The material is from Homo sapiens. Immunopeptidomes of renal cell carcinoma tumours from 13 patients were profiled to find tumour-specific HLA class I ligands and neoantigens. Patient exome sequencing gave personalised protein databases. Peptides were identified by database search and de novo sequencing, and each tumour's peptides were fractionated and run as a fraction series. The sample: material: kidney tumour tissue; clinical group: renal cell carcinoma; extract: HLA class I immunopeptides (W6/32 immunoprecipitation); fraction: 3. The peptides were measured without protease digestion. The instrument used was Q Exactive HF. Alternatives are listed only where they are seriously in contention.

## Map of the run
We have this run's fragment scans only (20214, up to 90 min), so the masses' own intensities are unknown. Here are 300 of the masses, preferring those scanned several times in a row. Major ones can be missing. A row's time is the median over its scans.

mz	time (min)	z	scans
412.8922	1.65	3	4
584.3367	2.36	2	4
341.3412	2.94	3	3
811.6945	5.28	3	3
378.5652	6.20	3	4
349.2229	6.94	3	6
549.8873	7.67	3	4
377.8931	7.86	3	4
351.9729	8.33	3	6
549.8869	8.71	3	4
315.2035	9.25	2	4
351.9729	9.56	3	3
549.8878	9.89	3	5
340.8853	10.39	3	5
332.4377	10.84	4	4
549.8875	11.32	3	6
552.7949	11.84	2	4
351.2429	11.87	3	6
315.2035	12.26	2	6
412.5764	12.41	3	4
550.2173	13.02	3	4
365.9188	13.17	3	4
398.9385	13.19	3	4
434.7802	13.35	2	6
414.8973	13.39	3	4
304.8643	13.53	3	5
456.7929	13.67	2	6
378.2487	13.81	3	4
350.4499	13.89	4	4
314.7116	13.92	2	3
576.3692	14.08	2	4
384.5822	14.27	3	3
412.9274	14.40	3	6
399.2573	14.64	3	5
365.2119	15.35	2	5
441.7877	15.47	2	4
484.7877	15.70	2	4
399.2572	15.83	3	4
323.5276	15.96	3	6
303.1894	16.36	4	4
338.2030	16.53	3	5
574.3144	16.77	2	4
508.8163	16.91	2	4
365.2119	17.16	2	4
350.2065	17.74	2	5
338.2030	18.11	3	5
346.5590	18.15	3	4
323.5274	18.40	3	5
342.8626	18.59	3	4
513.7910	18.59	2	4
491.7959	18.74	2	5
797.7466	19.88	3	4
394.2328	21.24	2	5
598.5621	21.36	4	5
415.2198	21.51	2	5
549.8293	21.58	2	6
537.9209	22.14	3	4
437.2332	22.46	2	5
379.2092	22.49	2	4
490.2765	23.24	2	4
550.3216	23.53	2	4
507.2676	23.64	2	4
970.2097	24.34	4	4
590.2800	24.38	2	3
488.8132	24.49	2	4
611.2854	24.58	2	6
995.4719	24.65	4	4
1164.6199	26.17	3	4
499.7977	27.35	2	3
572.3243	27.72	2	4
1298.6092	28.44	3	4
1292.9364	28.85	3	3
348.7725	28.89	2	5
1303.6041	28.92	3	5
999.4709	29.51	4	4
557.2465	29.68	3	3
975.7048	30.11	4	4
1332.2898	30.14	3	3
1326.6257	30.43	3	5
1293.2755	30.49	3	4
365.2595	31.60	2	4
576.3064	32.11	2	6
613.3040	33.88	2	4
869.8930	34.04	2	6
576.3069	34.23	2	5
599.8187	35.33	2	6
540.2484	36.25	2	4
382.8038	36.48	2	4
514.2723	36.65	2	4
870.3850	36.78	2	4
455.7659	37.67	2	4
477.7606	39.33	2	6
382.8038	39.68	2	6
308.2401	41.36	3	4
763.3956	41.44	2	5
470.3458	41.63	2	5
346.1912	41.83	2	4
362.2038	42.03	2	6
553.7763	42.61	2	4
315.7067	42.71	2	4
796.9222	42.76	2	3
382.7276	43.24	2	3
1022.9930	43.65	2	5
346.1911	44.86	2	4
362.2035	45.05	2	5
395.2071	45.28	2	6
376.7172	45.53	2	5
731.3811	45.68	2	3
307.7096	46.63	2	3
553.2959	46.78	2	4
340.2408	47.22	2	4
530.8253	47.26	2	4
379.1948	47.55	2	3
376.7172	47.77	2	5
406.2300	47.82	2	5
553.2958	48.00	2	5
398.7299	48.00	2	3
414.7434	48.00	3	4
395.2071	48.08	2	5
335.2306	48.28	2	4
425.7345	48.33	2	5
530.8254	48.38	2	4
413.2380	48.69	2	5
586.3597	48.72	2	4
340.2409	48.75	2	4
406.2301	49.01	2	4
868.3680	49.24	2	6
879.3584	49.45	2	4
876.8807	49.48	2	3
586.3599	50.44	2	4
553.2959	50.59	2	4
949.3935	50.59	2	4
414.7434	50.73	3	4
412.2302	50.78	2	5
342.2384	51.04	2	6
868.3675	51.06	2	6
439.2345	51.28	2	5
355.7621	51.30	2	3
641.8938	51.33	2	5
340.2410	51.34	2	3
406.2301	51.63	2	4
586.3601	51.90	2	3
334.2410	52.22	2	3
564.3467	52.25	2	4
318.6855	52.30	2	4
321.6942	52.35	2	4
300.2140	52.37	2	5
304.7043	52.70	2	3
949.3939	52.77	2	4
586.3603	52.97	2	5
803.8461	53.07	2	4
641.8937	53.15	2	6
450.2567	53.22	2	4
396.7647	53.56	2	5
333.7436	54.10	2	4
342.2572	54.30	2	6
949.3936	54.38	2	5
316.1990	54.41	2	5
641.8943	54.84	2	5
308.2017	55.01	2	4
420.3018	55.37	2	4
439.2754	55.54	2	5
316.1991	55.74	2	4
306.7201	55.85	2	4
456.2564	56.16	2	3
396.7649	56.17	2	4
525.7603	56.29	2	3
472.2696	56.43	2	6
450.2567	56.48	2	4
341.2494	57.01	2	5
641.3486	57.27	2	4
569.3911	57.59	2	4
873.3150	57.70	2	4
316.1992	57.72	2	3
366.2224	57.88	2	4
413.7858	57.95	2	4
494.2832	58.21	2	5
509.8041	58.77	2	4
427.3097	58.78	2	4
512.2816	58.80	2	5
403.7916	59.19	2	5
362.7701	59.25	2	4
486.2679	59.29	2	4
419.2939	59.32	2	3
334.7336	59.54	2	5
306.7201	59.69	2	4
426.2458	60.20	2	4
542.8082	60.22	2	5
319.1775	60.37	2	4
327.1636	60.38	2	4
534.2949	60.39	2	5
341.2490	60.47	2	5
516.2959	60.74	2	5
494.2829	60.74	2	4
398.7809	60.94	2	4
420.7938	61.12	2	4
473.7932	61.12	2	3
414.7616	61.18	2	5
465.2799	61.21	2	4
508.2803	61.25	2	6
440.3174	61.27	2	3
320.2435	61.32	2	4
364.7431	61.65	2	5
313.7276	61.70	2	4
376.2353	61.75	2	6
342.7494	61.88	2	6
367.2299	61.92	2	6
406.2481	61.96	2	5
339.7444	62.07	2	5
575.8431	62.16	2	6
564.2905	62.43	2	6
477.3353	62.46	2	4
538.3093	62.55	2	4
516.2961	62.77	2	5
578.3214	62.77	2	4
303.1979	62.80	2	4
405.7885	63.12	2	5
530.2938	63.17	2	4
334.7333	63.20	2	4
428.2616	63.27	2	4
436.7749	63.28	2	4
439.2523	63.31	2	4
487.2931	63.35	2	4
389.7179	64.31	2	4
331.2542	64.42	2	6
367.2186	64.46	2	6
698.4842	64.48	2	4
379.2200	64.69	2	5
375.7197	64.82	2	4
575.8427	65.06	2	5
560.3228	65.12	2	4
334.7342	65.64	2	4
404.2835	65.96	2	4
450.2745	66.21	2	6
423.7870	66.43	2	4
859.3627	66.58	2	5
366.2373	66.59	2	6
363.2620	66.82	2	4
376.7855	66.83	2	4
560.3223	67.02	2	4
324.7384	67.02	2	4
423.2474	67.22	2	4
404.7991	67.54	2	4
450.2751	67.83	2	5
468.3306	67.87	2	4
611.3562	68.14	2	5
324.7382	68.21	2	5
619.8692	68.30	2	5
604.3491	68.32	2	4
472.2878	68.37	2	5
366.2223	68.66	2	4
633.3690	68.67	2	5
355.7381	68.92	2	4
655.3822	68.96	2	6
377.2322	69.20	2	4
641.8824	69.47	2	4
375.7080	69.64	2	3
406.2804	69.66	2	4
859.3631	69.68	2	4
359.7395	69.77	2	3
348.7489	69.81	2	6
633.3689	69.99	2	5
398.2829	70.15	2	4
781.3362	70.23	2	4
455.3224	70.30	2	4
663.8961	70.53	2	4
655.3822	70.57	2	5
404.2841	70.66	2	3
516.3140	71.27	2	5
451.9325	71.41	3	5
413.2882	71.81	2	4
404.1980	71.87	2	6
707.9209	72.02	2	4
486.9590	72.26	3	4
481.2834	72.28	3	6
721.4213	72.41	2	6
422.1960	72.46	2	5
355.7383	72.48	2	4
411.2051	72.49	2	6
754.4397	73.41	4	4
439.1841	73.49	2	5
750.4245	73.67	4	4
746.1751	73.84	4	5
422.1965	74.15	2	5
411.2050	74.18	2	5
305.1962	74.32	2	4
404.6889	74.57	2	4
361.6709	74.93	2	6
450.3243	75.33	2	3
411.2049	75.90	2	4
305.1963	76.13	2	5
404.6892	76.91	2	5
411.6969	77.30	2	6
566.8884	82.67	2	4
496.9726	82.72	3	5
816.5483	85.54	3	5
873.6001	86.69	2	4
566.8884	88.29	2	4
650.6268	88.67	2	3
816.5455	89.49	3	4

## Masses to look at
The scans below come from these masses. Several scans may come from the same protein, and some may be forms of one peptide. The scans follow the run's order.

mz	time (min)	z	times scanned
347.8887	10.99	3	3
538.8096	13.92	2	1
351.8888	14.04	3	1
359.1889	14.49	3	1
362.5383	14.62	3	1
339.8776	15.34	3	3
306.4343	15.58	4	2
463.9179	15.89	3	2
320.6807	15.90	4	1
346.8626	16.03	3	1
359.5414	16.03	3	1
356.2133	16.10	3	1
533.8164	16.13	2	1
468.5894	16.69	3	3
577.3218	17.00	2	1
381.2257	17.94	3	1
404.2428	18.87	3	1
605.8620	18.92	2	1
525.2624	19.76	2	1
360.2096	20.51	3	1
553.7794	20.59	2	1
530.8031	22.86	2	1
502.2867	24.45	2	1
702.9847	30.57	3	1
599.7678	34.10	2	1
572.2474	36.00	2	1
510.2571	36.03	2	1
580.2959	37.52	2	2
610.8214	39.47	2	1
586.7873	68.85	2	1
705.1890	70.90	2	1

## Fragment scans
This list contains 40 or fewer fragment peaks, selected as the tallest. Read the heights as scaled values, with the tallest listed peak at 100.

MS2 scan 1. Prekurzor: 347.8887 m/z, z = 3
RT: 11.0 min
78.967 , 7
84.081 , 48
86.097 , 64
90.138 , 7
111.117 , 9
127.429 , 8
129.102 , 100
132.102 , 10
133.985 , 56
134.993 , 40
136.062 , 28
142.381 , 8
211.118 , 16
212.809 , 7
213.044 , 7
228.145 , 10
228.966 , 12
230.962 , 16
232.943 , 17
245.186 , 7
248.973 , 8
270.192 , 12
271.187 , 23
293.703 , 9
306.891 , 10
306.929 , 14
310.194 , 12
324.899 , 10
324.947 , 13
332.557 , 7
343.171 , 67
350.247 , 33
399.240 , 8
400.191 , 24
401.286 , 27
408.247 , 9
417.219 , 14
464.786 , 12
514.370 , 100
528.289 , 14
Peak identities: 132.102 is y1 +L | 245.186 is y2 +L | 401.286 is y3 +R | 514.370 is y4 +L | 350.247 is y6 2+ +GK | 228.145 is b2 +AR | 343.171 is b3 +D | 400.191 is b4 +G | 528.289 is b5 +K | 399.240 is b7 2+ +LR | 211.118 is b2-NH3 | 270.192 is internal-LR | 84.081 is imm. K-NH3 | 86.097 is imm. L/I
Candidate: ARDGKLRLL
Chance of being right: 99%
Lower-ranked matches: none close

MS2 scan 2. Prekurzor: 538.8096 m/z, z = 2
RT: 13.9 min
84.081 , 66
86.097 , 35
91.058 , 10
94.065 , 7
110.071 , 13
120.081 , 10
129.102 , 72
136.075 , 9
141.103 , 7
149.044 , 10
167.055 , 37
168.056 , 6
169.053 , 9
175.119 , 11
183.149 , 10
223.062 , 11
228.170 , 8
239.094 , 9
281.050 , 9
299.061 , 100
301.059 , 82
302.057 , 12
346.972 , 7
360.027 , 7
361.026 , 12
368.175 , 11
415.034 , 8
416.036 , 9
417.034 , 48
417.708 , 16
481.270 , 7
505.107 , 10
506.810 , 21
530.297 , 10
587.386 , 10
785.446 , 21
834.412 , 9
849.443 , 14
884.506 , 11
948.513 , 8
Peak identities: 175.119 is y1 +R | 587.386 is y5 | 849.443 is y7 +M(+15.99)D | 948.513 is y8 +V | 228.170 is b2 +KV | 785.446 is y7-CH4SO | 506.810 is precursor-CH4SO 2+ | 530.297 is precursor-NH3 2+ | 84.081 is imm. K-NH3 | 86.097 is imm. L/I
Candidate: KVM(+15.99)DLSIVR
Chance of being right: 90%
Lower-ranked matches: none close

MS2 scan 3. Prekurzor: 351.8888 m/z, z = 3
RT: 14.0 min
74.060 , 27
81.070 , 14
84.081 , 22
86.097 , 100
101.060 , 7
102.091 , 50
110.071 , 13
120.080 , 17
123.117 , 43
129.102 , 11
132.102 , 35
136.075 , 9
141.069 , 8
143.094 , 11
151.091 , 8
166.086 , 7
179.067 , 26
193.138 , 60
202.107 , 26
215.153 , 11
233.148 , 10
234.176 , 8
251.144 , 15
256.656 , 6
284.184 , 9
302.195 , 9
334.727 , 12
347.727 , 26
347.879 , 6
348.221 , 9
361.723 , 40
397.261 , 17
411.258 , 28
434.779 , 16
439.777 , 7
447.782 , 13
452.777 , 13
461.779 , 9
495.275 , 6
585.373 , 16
Peak identities: 132.102 is y1 +L | 233.148 is y2 +T | 256.656 is b4 2+ | 361.723 is b6 2+ +PL | 411.258 is b7 2+ +V | 461.779 is b8 2+ +T | 495.275 is b4-NH3 | 452.777 is b8-H2O 2+ | 74.060 is imm. T | 86.097 is imm. L/I
Candidate: RRAQPLVTL
Chance of being right: 98%
Lower-ranked matches: none close

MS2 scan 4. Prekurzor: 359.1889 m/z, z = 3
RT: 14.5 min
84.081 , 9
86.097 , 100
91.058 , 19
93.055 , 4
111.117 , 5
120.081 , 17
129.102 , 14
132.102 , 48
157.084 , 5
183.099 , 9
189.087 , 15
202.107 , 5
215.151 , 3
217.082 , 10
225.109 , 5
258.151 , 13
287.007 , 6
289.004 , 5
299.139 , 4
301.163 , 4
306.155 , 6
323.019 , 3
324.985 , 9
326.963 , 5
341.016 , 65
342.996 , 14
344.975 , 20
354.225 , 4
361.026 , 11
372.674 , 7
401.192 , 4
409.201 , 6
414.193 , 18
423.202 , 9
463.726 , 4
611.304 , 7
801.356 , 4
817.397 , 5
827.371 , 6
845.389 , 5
Peak identities: 132.102 is y1 +L | 258.151 is y6 3+ | 217.082 is b2 +SE | 299.139 is b5 2+ +SHR | 372.674 is b6 2+ +F | 845.389 is b7 +T | 423.202 is b7 2+ | 827.371 is b7-H2O | 414.193 is b7-H2O 2+ | 463.726 is b8-H2O 2+ | 189.087 is a2 | 817.397 is a7 | 86.097 is imm. L/I | 120.081 is imm. F
Candidate: SESHRFTVL
Chance of being right: 98%
Lower-ranked matches: none close

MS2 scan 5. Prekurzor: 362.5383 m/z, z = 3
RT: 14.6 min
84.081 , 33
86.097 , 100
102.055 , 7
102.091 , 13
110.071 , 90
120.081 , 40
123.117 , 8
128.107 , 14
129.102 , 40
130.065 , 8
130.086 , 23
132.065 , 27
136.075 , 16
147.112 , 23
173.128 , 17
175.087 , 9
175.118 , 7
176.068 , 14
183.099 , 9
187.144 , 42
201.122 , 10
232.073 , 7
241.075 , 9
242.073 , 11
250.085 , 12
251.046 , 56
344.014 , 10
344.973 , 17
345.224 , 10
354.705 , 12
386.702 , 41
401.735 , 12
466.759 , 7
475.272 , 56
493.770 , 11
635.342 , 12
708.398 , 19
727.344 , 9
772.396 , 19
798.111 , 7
Peak identities: 147.112 is y1 +K | 187.144 is y3 2+ +IL | 635.342 is y5 +DM(+15.99) | 772.396 is y6 +H | 386.702 is y6 2+ | 493.770 is y8 2+ +TL | 201.122 is b2 +VT | 129.102 is y1-H2O | 130.086 is y1-NH3 | 708.398 is y6-CH4SO | 354.705 is y6-CH4SO 2+ | 173.128 is a2 | 84.081 is imm. K-NH3 | 86.097 is imm. L/I | 110.071 is imm. H
Candidate: VTLHDM(+15.99)ILK
Chance of being right: 99%
Lower-ranked matches: none close

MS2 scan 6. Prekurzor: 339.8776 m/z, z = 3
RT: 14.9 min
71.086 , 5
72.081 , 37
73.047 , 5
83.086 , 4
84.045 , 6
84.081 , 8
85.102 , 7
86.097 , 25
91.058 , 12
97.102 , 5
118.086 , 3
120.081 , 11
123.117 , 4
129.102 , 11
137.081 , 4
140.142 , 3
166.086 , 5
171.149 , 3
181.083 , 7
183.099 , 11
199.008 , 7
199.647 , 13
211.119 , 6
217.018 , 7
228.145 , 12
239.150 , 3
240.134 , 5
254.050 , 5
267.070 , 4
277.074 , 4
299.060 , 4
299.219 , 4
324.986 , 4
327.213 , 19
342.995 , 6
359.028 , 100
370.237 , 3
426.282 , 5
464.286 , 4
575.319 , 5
Peak identities: 166.086 is y1 +F | 464.286 is y4 +KLG | 228.145 is b2 +AR | 327.213 is b3 +V | 426.282 is b4 +V | 575.319 is y5-NH3 | 211.119 is b2-NH3 | 299.219 is a3 | 72.081 is imm. V | 84.045 is imm. Q-NH3 | 84.081 is imm. K-NH3 | 86.097 is imm. L/I | 120.081 is imm. F
Candidate: ARVVQKLGF
Chance of being right: 99%
Lower-ranked matches: none close

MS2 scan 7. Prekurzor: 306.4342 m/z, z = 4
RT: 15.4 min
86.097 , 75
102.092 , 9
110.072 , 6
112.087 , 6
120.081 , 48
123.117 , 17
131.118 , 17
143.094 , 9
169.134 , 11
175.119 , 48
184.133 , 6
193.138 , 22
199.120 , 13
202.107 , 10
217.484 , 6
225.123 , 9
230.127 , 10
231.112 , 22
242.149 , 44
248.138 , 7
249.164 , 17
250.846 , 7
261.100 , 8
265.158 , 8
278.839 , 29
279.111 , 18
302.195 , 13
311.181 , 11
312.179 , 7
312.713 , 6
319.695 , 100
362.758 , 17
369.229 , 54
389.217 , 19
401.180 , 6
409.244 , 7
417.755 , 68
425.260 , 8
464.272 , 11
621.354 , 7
Peak identities: 175.119 is y1 +R | 312.179 is y2 +H | 425.260 is y3 +I | 319.695 is y5 2+ +GR | 369.229 is y6 2+ +V | 417.755 is y7 2+ +P | 278.839 is y7 3+ | 242.149 is b2 +LQ | 389.217 is b3 +F | 621.354 is y5-NH3 | 311.181 is y5-NH3 2+ | 409.244 is y7-NH3 2+ | 225.123 is b2-NH3 | 464.272 is internal-GRIH | 86.097 is imm. L/I | 110.072 is imm. H | 112.087 is imm. R-NH3 | 120.081 is imm. F
Candidate: LQFPVGRIHR
Chance of being right: 99%
Lower-ranked matches: none close

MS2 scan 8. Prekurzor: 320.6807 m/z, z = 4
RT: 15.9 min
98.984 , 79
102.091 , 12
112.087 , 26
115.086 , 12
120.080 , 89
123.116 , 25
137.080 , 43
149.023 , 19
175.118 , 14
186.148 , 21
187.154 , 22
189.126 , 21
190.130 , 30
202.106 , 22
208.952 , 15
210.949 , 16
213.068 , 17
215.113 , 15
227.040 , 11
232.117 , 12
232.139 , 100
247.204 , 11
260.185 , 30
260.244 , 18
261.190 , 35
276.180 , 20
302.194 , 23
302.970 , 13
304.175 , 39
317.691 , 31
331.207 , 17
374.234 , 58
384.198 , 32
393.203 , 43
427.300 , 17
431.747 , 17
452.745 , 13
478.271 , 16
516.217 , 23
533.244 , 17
Peak identities: 175.118 is y1 +R | 232.139 is y2 +G | 331.207 is y3 +V | 478.271 is y4 +F | 317.691 is y5 2+ +R | 374.234 is y6 2+ +L | 431.747 is y7 2+ +D | 304.175 is b2 +RF | 533.244 is b4 +ND | 215.113 is y2-NH3 | 516.217 is b4-NH3 | 393.203 is b6-NH3 2+ | 276.180 is a2 | 112.087 is imm. R-NH3 | 120.080 is imm. F
Candidate: RFNDLRFVGR
Chance of being right: 99%
Lower-ranked matches: none close

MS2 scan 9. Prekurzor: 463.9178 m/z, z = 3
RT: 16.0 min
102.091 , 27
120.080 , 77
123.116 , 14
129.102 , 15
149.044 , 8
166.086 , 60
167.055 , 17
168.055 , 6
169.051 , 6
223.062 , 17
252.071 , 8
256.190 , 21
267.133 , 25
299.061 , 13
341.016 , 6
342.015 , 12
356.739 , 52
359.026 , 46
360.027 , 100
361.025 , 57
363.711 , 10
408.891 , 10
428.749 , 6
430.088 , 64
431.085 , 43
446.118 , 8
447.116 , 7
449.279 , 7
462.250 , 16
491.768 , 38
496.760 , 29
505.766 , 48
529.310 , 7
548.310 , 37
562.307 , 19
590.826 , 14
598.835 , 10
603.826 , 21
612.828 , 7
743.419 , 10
Peak identities: 166.086 is y1 +F | 267.133 is y2 +T | 462.250 is b7 2+ | 505.766 is b8 2+ +S | 562.307 is b9 2+ +I | 612.828 is b10 2+ +T | 496.760 is b8-H2O 2+ | 603.826 is b10-H2O 2+ | 120.080 is imm. F
Candidate: RRHYPVNSITF
Chance of being right: 90%
Lower-ranked matches: none close

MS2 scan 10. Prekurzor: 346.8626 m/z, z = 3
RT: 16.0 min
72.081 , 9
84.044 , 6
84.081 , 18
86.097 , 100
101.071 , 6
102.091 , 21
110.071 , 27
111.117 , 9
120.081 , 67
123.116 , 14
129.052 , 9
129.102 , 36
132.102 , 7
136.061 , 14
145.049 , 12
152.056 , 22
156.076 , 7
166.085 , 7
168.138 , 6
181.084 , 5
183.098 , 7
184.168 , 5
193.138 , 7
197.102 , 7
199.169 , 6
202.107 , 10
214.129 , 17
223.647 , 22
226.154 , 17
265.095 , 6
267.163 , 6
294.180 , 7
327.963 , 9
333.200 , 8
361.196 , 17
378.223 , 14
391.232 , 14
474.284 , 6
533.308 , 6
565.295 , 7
Peak identities: 166.085 is y1 +F | 294.180 is y2 +K | 391.232 is y3 +P | 565.295 is y5 +SS | 214.129 is b2 +GR | 361.196 is b3 +F | 474.284 is b4 +I | 197.102 is b2-NH3 | 333.200 is a3 | 226.154 is internal-PK | 84.081 is imm. K-NH3 | 86.097 is imm. L/I | 120.081 is imm. F
Candidate: GRFISSPKF
Chance of being right: 99%
Lower-ranked matches: none close

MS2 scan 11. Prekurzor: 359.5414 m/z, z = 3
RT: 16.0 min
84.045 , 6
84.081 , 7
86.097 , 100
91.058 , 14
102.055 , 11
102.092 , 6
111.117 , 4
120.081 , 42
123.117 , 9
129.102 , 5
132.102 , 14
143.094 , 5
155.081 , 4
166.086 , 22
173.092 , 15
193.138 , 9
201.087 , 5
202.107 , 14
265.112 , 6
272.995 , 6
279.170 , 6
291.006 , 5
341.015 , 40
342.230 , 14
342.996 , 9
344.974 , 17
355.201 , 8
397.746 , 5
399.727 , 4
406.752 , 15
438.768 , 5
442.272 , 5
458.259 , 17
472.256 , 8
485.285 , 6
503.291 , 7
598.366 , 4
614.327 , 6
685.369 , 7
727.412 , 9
Peak identities: 166.086 is y1 +F | 279.170 is y2 +I | 485.285 is b4 | 598.366 is b5 +L | 727.412 is b6 +E | 399.727 is b7 2+ +A | 355.201 is b6-H2O 2+ | 173.092 is internal-EA-CO | 201.087 is internal-EA | 84.045 is imm. E-H2O | 86.097 is imm. L/I | 102.055 is imm. E | 120.081 is imm. F
Candidate: LRSQLEAIF
Chance of being right: 95%
Lower-ranked matches: none close

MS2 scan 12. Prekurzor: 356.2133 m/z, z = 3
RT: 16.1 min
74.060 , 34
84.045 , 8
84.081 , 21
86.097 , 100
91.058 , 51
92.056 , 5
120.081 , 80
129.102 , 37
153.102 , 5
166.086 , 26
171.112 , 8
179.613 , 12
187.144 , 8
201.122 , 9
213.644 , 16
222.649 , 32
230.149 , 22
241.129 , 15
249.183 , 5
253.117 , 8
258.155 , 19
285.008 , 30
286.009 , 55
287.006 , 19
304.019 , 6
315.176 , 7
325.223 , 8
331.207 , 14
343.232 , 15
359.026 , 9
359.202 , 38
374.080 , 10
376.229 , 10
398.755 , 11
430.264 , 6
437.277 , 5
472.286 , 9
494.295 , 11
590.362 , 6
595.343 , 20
Peak identities: 166.086 is y1 +F | 253.117 is y2 +S | 494.295 is y4 +KL | 595.343 is y5 +T | 258.155 is b2 +TR | 359.202 is b3 +T | 472.286 is b4 +I | 241.129 is b2-NH3 | 398.755 is b7-H2O 2+ | 74.060 is a1 | 331.207 is a3 | 201.122 is internal-LS | 230.149 is internal-TK | 325.223 is internal-ITK-H2O | 343.232 is internal-ITK | 430.264 is internal-TKLS | 84.081 is imm. K-NH3 | 86.097 is imm. L/I | 120.081 is imm. F
Candidate: TRTITKLSF
Chance of being right: 99%
Lower-ranked matches: none close

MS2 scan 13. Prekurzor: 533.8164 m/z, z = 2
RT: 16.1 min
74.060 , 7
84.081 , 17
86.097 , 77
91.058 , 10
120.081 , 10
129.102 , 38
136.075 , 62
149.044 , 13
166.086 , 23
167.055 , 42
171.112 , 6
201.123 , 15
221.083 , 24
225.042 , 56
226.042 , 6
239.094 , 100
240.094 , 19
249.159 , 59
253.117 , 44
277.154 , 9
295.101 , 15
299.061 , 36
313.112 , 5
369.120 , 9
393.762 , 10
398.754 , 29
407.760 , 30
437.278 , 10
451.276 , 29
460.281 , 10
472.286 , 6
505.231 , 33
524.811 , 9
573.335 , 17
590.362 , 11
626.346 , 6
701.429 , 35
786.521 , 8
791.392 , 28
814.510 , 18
Same neutral mass as scan 12, at another charge and at about the same time. The peaks in common include that scan's b4, y1 and y2.
Peak identities: 166.086 is y1 +F | 253.117 is y2 +S | 472.286 is b4 | 573.335 is b5 +T | 701.429 is b6 +K | 814.510 is b7 +L | 407.760 is b7 2+ | 451.276 is b8 2+ +S | 398.754 is b7-H2O 2+ | 74.060 is a1 | 786.521 is a7 | 524.811 is precursor-H2O 2+ | 84.081 is imm. K-NH3 | 86.097 is imm. L/I | 120.081 is imm. F
Candidate: TRTITKLSF
Chance of being right: 99%
Lower-ranked matches: none close

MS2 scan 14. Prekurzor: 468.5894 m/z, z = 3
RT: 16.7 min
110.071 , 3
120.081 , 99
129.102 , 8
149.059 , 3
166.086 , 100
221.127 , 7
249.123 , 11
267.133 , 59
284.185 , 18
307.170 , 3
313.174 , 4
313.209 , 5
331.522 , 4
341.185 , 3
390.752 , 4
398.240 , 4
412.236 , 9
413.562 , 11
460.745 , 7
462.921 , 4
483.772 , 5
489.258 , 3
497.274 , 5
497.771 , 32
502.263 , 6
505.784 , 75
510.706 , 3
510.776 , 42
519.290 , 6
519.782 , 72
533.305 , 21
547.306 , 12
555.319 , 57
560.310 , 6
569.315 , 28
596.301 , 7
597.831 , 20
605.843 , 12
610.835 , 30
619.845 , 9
Peak identities: 166.086 is y1 +F | 267.133 is y2 +T | 313.209 is b2 +RR | 307.170 is b4 2+ +HY | 412.236 is b6 2+ +PL | 519.782 is b8 2+ +NT | 569.315 is b9 2+ +V | 619.845 is b10 2+ +T | 249.123 is y2-H2O | 596.301 is b4-NH3 | 460.745 is b7-NH3 2+ | 510.776 is b8-H2O 2+ | 560.310 is b9-H2O 2+ | 610.835 is b10-H2O 2+ | 110.071 is imm. H | 120.081 is imm. F
Candidate: RRHYPLNTVTF
Chance of being right: 99%
Lower-ranked matches: none close

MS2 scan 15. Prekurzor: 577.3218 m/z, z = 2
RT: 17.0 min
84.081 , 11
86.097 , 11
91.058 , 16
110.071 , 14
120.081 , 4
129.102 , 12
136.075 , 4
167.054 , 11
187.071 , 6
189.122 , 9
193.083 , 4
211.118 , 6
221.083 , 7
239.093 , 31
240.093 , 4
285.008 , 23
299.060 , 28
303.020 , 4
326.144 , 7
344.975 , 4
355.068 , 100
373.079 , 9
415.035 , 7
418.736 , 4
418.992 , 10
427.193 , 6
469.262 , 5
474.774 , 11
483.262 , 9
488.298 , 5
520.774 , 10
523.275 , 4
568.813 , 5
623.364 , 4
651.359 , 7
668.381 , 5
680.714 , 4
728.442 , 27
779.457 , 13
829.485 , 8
Peak identities: 189.122 is y2 +GL | 488.298 is b4 | 651.359 is b5 +Y | 779.457 is b6 +K | 418.736 is b7 2+ +G | 483.262 is b8 2+ +E | 211.118 is b2-NH3 | 623.364 is a5 | 568.813 is precursor-NH3 2+ | 84.081 is imm. K-NH3 | 86.097 is imm. L/I | 120.081 is imm. F | 136.075 is imm. Y
Candidate: ARFLYKGEGL
Chance of being right: 99%
Lower-ranked matches: none close

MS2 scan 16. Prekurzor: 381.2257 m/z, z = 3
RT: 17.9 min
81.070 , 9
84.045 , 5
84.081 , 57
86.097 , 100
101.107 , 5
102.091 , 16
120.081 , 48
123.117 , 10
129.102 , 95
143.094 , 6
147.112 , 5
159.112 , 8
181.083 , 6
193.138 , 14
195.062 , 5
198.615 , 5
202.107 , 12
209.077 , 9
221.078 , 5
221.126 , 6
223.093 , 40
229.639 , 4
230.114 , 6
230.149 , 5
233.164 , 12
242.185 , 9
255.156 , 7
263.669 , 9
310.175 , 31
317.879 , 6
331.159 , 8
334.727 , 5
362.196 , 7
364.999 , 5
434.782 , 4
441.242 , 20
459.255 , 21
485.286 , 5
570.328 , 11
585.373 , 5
Peak identities: 310.175 is y2 +KY | 570.328 is y4 +FL | 230.149 is b2 +KT | 459.255 is b4 +QT | 441.242 is b4-H2O | 221.126 is b4-H2O 2+ | 101.107 is a1 | 331.159 is internal-TQT | 84.045 is imm. Q-NH3 | 84.081 is imm. K-NH3 | 86.097 is imm. L/I | 120.081 is imm. F
Candidate: KTQTIFLKY
Chance of being right: 98%
Lower-ranked matches: none close

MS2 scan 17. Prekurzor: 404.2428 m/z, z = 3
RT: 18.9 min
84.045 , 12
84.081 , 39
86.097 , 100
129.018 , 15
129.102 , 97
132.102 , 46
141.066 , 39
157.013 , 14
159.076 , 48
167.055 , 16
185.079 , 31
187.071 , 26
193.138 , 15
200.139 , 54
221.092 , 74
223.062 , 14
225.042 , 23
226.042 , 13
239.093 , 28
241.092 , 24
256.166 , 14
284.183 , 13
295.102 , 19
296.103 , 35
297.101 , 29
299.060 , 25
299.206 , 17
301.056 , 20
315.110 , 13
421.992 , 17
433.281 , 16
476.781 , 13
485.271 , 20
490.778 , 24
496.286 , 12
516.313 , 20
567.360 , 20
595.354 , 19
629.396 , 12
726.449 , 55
Peak identities: 132.102 is y1 +L | 516.313 is y4 +REV | 629.396 is y5 +L | 726.449 is y6 +P | 187.071 is b2 +GE | 485.271 is b5 +AKV | 490.778 is b9 2+ | 159.076 is a2 | 299.206 is internal-AKV | 496.286 is internal-PLRE | 595.354 is internal-PLREV | 84.045 is imm. E-H2O | 84.081 is imm. K-NH3 | 86.097 is imm. L/I
Candidate: GEAKVPLREVL
Chance of being right: 99%
Lower-ranked matches: none close

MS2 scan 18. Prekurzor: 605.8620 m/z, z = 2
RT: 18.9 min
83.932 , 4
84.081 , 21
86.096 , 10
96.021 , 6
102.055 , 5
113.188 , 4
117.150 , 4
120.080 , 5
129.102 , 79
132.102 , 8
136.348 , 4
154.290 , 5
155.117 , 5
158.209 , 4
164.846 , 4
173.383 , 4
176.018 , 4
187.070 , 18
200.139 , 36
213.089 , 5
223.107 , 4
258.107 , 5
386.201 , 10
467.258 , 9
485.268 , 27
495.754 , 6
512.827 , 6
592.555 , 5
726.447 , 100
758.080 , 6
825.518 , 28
The same neutral mass as scan 17, in a different charge state and at about the same time. The peaks in common include that scan's b2, b5, y1 and y6.
Peak identities: 132.102 is y1 +L | 726.447 is y6 | 825.518 is y7 +V | 512.827 is y9 2+ +AK | 187.070 is b2 +GE | 258.107 is b3 +A | 386.201 is b4 +K | 485.268 is b5 +V | 467.258 is b5-H2O | 200.139 is internal-AK | 84.081 is imm. K-NH3 | 86.096 is imm. L/I | 102.055 is imm. E
Candidate: GEAKVPLREVL
Chance of being right: 99%
Lower-ranked matches: none close

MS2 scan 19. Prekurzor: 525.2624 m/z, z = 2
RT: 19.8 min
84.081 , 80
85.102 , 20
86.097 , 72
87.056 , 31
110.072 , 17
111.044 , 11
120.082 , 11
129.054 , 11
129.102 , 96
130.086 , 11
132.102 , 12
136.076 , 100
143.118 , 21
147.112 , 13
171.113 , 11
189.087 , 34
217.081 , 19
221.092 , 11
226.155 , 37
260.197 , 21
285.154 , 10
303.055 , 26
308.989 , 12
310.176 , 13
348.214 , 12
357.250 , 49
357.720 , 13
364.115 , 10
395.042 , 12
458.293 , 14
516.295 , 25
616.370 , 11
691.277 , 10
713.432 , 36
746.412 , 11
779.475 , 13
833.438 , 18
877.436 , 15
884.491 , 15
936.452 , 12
Peak identities: 132.102 is y1 +L | 260.197 is y2 +K | 357.250 is y3 +P | 458.293 is y4 +T | 833.438 is y7 +M(+15.99)DI | 217.081 is b2 +SE | 364.115 is b3 +M(+15.99) | 189.087 is a2 | 84.081 is imm. K-NH3 | 86.097 is imm. L/I
Candidate: SEM(+15.99)DITPKL
Chance of being right: 99%
Lower-ranked matches: none close

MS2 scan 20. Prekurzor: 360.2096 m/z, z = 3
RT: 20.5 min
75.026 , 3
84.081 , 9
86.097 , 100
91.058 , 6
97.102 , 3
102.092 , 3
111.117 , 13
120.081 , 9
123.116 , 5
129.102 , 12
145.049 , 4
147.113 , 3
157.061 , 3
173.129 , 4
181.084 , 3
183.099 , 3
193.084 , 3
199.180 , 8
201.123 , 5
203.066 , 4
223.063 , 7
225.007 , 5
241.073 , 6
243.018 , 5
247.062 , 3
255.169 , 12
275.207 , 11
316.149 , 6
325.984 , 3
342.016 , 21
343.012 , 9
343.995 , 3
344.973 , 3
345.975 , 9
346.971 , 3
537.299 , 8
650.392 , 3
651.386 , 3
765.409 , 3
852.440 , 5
Peak identities: 147.113 is y1 +K | 275.207 is y2 +K | 537.299 is y4 +FD | 650.392 is y5 +I | 765.409 is y6 +D | 852.440 is y7 +S | 129.102 is y1-H2O | 199.180 is a2 | 173.129 is internal-IS-CO | 201.123 is internal-IS | 203.066 is internal-SD | 316.149 is internal-ISD | 84.081 is imm. K-NH3 | 86.097 is imm. L/I | 120.081 is imm. F
Candidate: IISDIFDKK
Chance of being right: 99%
Lower-ranked matches: none close

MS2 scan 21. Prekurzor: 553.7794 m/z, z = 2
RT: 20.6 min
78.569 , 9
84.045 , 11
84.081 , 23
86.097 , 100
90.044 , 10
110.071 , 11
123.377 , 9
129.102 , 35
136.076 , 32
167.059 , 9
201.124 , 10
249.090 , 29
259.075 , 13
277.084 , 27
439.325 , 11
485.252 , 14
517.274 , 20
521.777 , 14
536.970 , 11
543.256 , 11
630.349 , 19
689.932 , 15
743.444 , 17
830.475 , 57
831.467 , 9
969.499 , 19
Peak identities: 517.274 is y4 | 743.444 is y6 +II | 830.475 is y7 +S | 277.084 is b2 +M(+15.99)E | 259.075 is b2-H2O | 249.090 is a2 | 521.777 is precursor-CH4SO 2+ | 201.124 is internal-SI | 84.045 is imm. E-H2O | 86.097 is imm. L/I
Candidate: M(+15.99)ESIIRNDL
Chance of being right: 99%
Lower-ranked matches: none close

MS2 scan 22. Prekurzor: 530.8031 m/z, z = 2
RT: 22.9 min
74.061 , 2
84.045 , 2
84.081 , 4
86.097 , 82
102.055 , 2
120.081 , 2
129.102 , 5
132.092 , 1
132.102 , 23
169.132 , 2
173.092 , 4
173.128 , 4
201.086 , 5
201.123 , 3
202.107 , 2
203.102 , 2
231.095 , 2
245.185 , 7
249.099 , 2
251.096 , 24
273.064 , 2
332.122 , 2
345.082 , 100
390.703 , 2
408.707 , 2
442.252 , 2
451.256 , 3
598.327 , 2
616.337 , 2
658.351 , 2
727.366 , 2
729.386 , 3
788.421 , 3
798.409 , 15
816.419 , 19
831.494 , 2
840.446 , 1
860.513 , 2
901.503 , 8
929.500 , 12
Peak identities: 132.102 is y1 +L | 245.185 is y2 +L | 860.513 is y8 | 201.086 is b2 +AE | 658.351 is b6 | 729.386 is b7 +A | 816.419 is b8 +S | 929.500 is b9 +L | 798.409 is b8-H2O | 173.092 is a2 | 788.421 is a8 | 901.503 is a9 | 173.128 is internal-SL-CO | 201.123 is internal-SL | 74.061 is imm. T | 84.045 is imm. E-H2O | 86.097 is imm. L/I | 102.055 is imm. E
Candidate: AELRSTASLL
Chance of being right: 99%
Lower-ranked matches: none close

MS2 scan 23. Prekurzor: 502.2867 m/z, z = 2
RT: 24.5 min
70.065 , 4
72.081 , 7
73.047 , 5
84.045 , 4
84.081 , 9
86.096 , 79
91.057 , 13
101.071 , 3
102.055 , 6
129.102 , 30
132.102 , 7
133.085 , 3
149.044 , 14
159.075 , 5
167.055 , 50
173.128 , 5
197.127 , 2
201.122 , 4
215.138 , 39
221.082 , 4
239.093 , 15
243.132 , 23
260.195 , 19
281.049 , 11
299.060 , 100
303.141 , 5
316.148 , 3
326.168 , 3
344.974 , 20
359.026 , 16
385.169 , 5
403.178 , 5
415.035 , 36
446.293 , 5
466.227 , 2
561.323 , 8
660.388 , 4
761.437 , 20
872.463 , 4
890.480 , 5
Peak identities: 132.102 is y1 +L | 260.195 is y2 +K | 446.293 is y4 +SV | 561.323 is y5 +D | 660.388 is y6 +V | 761.437 is y7 +T | 890.480 is y8 +E | 243.132 is b2 +LE | 872.463 is b8 | 326.168 is b3-H2O | 215.138 is a2 | 316.148 is internal-TVD | 403.178 is internal-TVDS | 72.081 is imm. V | 84.045 is imm. E-H2O | 84.081 is imm. K-NH3 | 86.096 is imm. L/I | 102.055 is imm. E
Candidate: LETVDSVKL
Chance of being right: 99%
Lower-ranked matches: none close

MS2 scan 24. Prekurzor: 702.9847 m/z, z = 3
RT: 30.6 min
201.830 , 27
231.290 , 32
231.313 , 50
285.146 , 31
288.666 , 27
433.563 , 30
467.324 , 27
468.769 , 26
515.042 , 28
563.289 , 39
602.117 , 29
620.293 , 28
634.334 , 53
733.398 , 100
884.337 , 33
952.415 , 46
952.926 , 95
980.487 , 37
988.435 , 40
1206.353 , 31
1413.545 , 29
Peak identities: no assignments
Candidate: unidentified

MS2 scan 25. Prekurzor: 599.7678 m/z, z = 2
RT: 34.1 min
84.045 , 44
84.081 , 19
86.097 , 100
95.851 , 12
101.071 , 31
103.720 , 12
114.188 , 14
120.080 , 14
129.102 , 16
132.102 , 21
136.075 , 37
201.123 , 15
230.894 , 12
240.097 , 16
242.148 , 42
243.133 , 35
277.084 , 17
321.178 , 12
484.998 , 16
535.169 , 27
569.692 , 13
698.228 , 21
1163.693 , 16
Peak identities: 132.102 is y1 +L | 277.084 is b2 +M(+15.99)E | 535.169 is b4 +EE | 698.228 is b5 +Y | 242.148 is y2-H2O | 243.133 is y2-NH3 | 84.045 is imm. E-H2O | 86.097 is imm. L/I | 101.071 is imm. Q | 136.075 is imm. Y
Candidate: M(+15.99)EEEYIQQL
Chance of being right: 99%
Lower-ranked matches: none close

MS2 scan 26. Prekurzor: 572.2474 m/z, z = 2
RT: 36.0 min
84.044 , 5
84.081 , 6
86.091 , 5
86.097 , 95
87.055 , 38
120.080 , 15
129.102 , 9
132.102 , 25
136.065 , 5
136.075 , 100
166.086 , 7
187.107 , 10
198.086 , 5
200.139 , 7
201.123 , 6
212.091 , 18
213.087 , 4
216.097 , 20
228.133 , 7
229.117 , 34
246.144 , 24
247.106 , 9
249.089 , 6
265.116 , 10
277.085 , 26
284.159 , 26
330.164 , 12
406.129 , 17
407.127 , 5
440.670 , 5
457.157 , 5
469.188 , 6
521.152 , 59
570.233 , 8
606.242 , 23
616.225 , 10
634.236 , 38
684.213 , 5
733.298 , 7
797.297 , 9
Peak identities: 132.102 is y1 +L | 246.144 is y2 +N | 277.085 is b2 +M(+15.99)E | 406.129 is b3 +E | 521.152 is b4 +D | 634.236 is b5 +I | 797.297 is b6 +Y | 228.133 is y2-H2O | 229.117 is y2-NH3 | 330.164 is y3-NH3 | 213.087 is b2-CH4SO | 457.157 is b4-CH4SO | 616.225 is b5-H2O | 733.298 is b6-CH4SO | 249.089 is a2 | 606.242 is a5 | 198.086 is internal-TN-H2O | 216.097 is internal-TN | 247.106 is internal-YT-H2O | 265.116 is internal-YT | 84.044 is imm. E-H2O | 86.097 is imm. L/I | 87.055 is imm. N | 136.075 is imm. Y
Candidate: M(+15.99)EEDIYTNL
Chance of being right: 99%
Lower-ranked matches: none close

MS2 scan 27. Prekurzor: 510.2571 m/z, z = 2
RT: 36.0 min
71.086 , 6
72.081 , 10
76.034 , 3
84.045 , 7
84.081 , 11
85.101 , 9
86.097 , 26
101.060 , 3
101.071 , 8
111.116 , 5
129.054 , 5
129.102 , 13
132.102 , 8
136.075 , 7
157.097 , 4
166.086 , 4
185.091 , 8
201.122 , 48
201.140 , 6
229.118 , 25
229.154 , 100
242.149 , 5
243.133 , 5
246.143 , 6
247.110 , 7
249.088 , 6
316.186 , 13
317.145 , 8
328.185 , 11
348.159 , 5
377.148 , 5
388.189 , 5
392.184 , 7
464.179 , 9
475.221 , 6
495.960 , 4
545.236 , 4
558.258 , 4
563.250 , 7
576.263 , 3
Peak identities: 132.102 is y1 +L | 229.154 is y2 +P | 316.186 is y3 +S | 229.118 is b2 +DI | 328.185 is b3 +V | 475.221 is b4 +M(+15.99) | 576.263 is b5 +T | 558.258 is b5-H2O | 201.122 is a2 | 157.097 is internal-SP-CO | 185.091 is internal-SP | 247.110 is internal-VM(+15.99) | 249.088 is internal-M(+15.99)T | 317.145 is internal-TQS | 348.159 is internal-VM(+15.99)T | 377.148 is internal-M(+15.99)TQ | 464.179 is internal-M(+15.99)TQS | 72.081 is imm. V | 84.045 is imm. Q-NH3 | 86.097 is imm. L/I | 101.071 is imm. Q
Candidate: DIVM(+15.99)TQSPL
Chance of being right: 99%
Lower-ranked matches: none close

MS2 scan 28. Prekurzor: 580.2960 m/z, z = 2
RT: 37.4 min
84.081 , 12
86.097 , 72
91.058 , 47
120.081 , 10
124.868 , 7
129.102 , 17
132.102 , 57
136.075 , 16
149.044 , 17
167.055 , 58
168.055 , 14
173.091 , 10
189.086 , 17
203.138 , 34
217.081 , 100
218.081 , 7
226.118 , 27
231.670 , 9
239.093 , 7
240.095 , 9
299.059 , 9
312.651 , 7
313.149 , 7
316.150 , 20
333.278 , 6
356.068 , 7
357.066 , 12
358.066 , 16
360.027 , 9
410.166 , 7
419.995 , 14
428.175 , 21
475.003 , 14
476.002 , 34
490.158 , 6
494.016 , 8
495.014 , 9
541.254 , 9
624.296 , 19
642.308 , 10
Peak identities: 132.102 is y1 +L | 203.138 is y2 +A | 217.081 is b2 +SE | 316.150 is b3 +V | 189.086 is a2 | 313.149 is internal-PQS | 428.175 is internal-PQSD | 642.308 is internal-PQSDLT | 86.097 is imm. L/I
Candidate: SEVPQSDLTAL
Chance of being right: 99%
Lower-ranked matches: none close

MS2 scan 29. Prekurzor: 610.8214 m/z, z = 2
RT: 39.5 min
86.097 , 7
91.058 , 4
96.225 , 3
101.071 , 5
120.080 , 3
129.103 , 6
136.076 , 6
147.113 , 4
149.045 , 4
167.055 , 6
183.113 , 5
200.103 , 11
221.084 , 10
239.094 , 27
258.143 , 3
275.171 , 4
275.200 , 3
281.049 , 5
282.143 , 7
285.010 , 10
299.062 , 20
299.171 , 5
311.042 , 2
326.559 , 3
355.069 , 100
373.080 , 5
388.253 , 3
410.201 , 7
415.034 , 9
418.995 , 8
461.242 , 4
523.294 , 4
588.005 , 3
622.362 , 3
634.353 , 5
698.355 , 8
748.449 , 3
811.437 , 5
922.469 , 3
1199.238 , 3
Peak identities: 147.113 is y1 +K | 275.171 is y2 +Q | 388.253 is y3 +I | 698.355 is y5 +YM(+15.99) | 811.437 is y6 +L | 282.143 is b3 +(-17.03)-QVA | 410.201 is b4 +Q | 523.294 is b5 +L | 129.103 is y1-H2O | 258.143 is y2-NH3 | 634.353 is y5-CH4SO | 922.469 is y7-NH3 | 183.113 is a2 | 86.097 is imm. L/I | 101.071 is imm. Q | 136.076 is imm. Y
Candidate: (-17.03)-QVAQLYM(+15.99)IQK
Chance of being right: 99%
Lower-ranked matches: none close

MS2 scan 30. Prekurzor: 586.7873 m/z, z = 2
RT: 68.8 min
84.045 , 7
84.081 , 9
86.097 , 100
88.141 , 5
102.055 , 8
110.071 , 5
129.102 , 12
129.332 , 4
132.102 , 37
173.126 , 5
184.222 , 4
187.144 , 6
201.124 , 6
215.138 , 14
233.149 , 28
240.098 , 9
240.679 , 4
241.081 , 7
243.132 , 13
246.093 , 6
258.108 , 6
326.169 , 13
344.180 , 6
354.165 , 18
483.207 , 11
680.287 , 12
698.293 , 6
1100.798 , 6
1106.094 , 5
Peak identities: 132.102 is y1 +L | 233.149 is y2 +T | 241.081 is b2 +(-17.03)-QE | 354.165 is b3 +I | 483.207 is b4 +E | 698.293 is b6 +QS | 215.138 is y2-H2O | 344.180 is y3-H2O | 680.287 is b6-H2O | 84.045 is a1 | 326.169 is a3 | 173.126 is internal-SI-CO | 201.124 is internal-SI | 240.098 is internal-EQ-H2O | 243.132 is internal-EI | 258.108 is internal-EQ | 86.097 is imm. L/I | 102.055 is imm. E
Candidate: (-17.03)-QEIEQSIETL
Chance of being right: 99%
Lower-ranked matches: none close

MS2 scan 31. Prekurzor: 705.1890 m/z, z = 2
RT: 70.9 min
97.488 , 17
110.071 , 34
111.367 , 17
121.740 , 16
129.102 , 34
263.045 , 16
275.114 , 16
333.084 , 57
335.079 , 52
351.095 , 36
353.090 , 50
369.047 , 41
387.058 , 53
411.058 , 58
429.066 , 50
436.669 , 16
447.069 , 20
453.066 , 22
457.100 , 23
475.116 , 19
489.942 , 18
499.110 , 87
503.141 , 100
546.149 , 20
Peak identities: no assignments
Candidate: unknown

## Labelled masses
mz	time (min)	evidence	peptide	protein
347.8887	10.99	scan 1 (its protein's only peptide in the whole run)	ARDGKLRLL	FEM1C (rests on one peptide)
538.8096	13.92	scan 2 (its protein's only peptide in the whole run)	KVM(+15.99)DLSIVR	NFKB2 (rests on one peptide)
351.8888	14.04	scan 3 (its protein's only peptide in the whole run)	RRAQPLVTL	GLS (rests on one peptide)
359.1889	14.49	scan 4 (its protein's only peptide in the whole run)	SESHRFTVL	MTMR6 (rests on one peptide)
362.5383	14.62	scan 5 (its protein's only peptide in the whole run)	VTLHDM(+15.99)ILK	PSME3 (rests on one peptide)
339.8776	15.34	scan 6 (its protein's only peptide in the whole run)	ARVVQKLGF	TBP (or a close relative) (rests on one peptide)
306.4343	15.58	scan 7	LQFPVGRIHR	H2AC1 (or a close relative)
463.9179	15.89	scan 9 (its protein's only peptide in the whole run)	RRHYPVNSITF	TNS2 (rests on one peptide)
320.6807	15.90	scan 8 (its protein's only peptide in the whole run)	RFNDLRFVGR	RUNX1 (or a close relative) (rests on one peptide)
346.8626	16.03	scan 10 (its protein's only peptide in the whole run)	GRFISSPKF	IFT80 (rests on one peptide)
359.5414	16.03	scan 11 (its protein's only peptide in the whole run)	LRSQLEAIF	PLD3 (rests on one peptide)
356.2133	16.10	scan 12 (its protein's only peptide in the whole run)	TRTITKLSF	A2M (rests on one peptide)
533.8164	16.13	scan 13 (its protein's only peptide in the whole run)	TRTITKLSF	A2M (rests on one peptide)
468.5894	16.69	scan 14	RRHYPLNTVTF	TNS1
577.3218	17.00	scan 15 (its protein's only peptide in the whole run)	ARFLYKGEGL	CYTH2 (or a close relative) (rests on one peptide)
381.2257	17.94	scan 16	KTQTIFLKY	MYOF
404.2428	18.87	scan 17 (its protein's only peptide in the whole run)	GEAKVPLREVL	DYSF (rests on one peptide)
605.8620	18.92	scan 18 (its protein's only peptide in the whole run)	GEAKVPLREVL	DYSF (rests on one peptide)
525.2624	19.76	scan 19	SEM(+15.99)DITPKL	MYOF
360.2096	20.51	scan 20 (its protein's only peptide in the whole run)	IISDIFDKK	EIF2AK2 (rests on one peptide)
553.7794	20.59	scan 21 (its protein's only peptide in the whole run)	M(+15.99)ESIIRNDL	FOXO1 (rests on one peptide)
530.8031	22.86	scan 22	AELRSTASLL	PALM2AKAP2
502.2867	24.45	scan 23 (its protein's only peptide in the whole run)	LETVDSVKL	PLPBP (rests on one peptide)
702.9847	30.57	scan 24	not assigned	-
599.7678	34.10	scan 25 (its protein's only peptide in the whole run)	M(+15.99)EEEYIQQL	CCT3 (rests on one peptide)
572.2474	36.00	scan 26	M(+15.99)EEDIYTNL	SYNE2
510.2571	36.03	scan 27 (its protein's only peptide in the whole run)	DIVM(+15.99)TQSPL	IGKV2D-28 (rests on one peptide)
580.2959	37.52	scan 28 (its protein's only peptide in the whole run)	SEVPQSDLTAL	FAM13A (rests on one peptide)
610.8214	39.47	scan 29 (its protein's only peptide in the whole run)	(-17.03)-QVAQLYM(+15.99)IQK	PITPNM1 (rests on one peptide)
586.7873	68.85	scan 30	(-17.03)-QEIEQSIETL	TNS1
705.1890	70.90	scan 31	not assigned	-

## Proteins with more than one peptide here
- Scans 14 and 30: 2 peptides of Tensin-1 (TNS1, Q9HBL0). These scans cover residues 828-837 and 1762-1772 of its 1839 residues.
- Scans 16 and 19: 2 peptides of Myoferlin (MYOF, Q9NZM1). These scans cover residues 812-820 and 1240-1248 of its 2061 residues.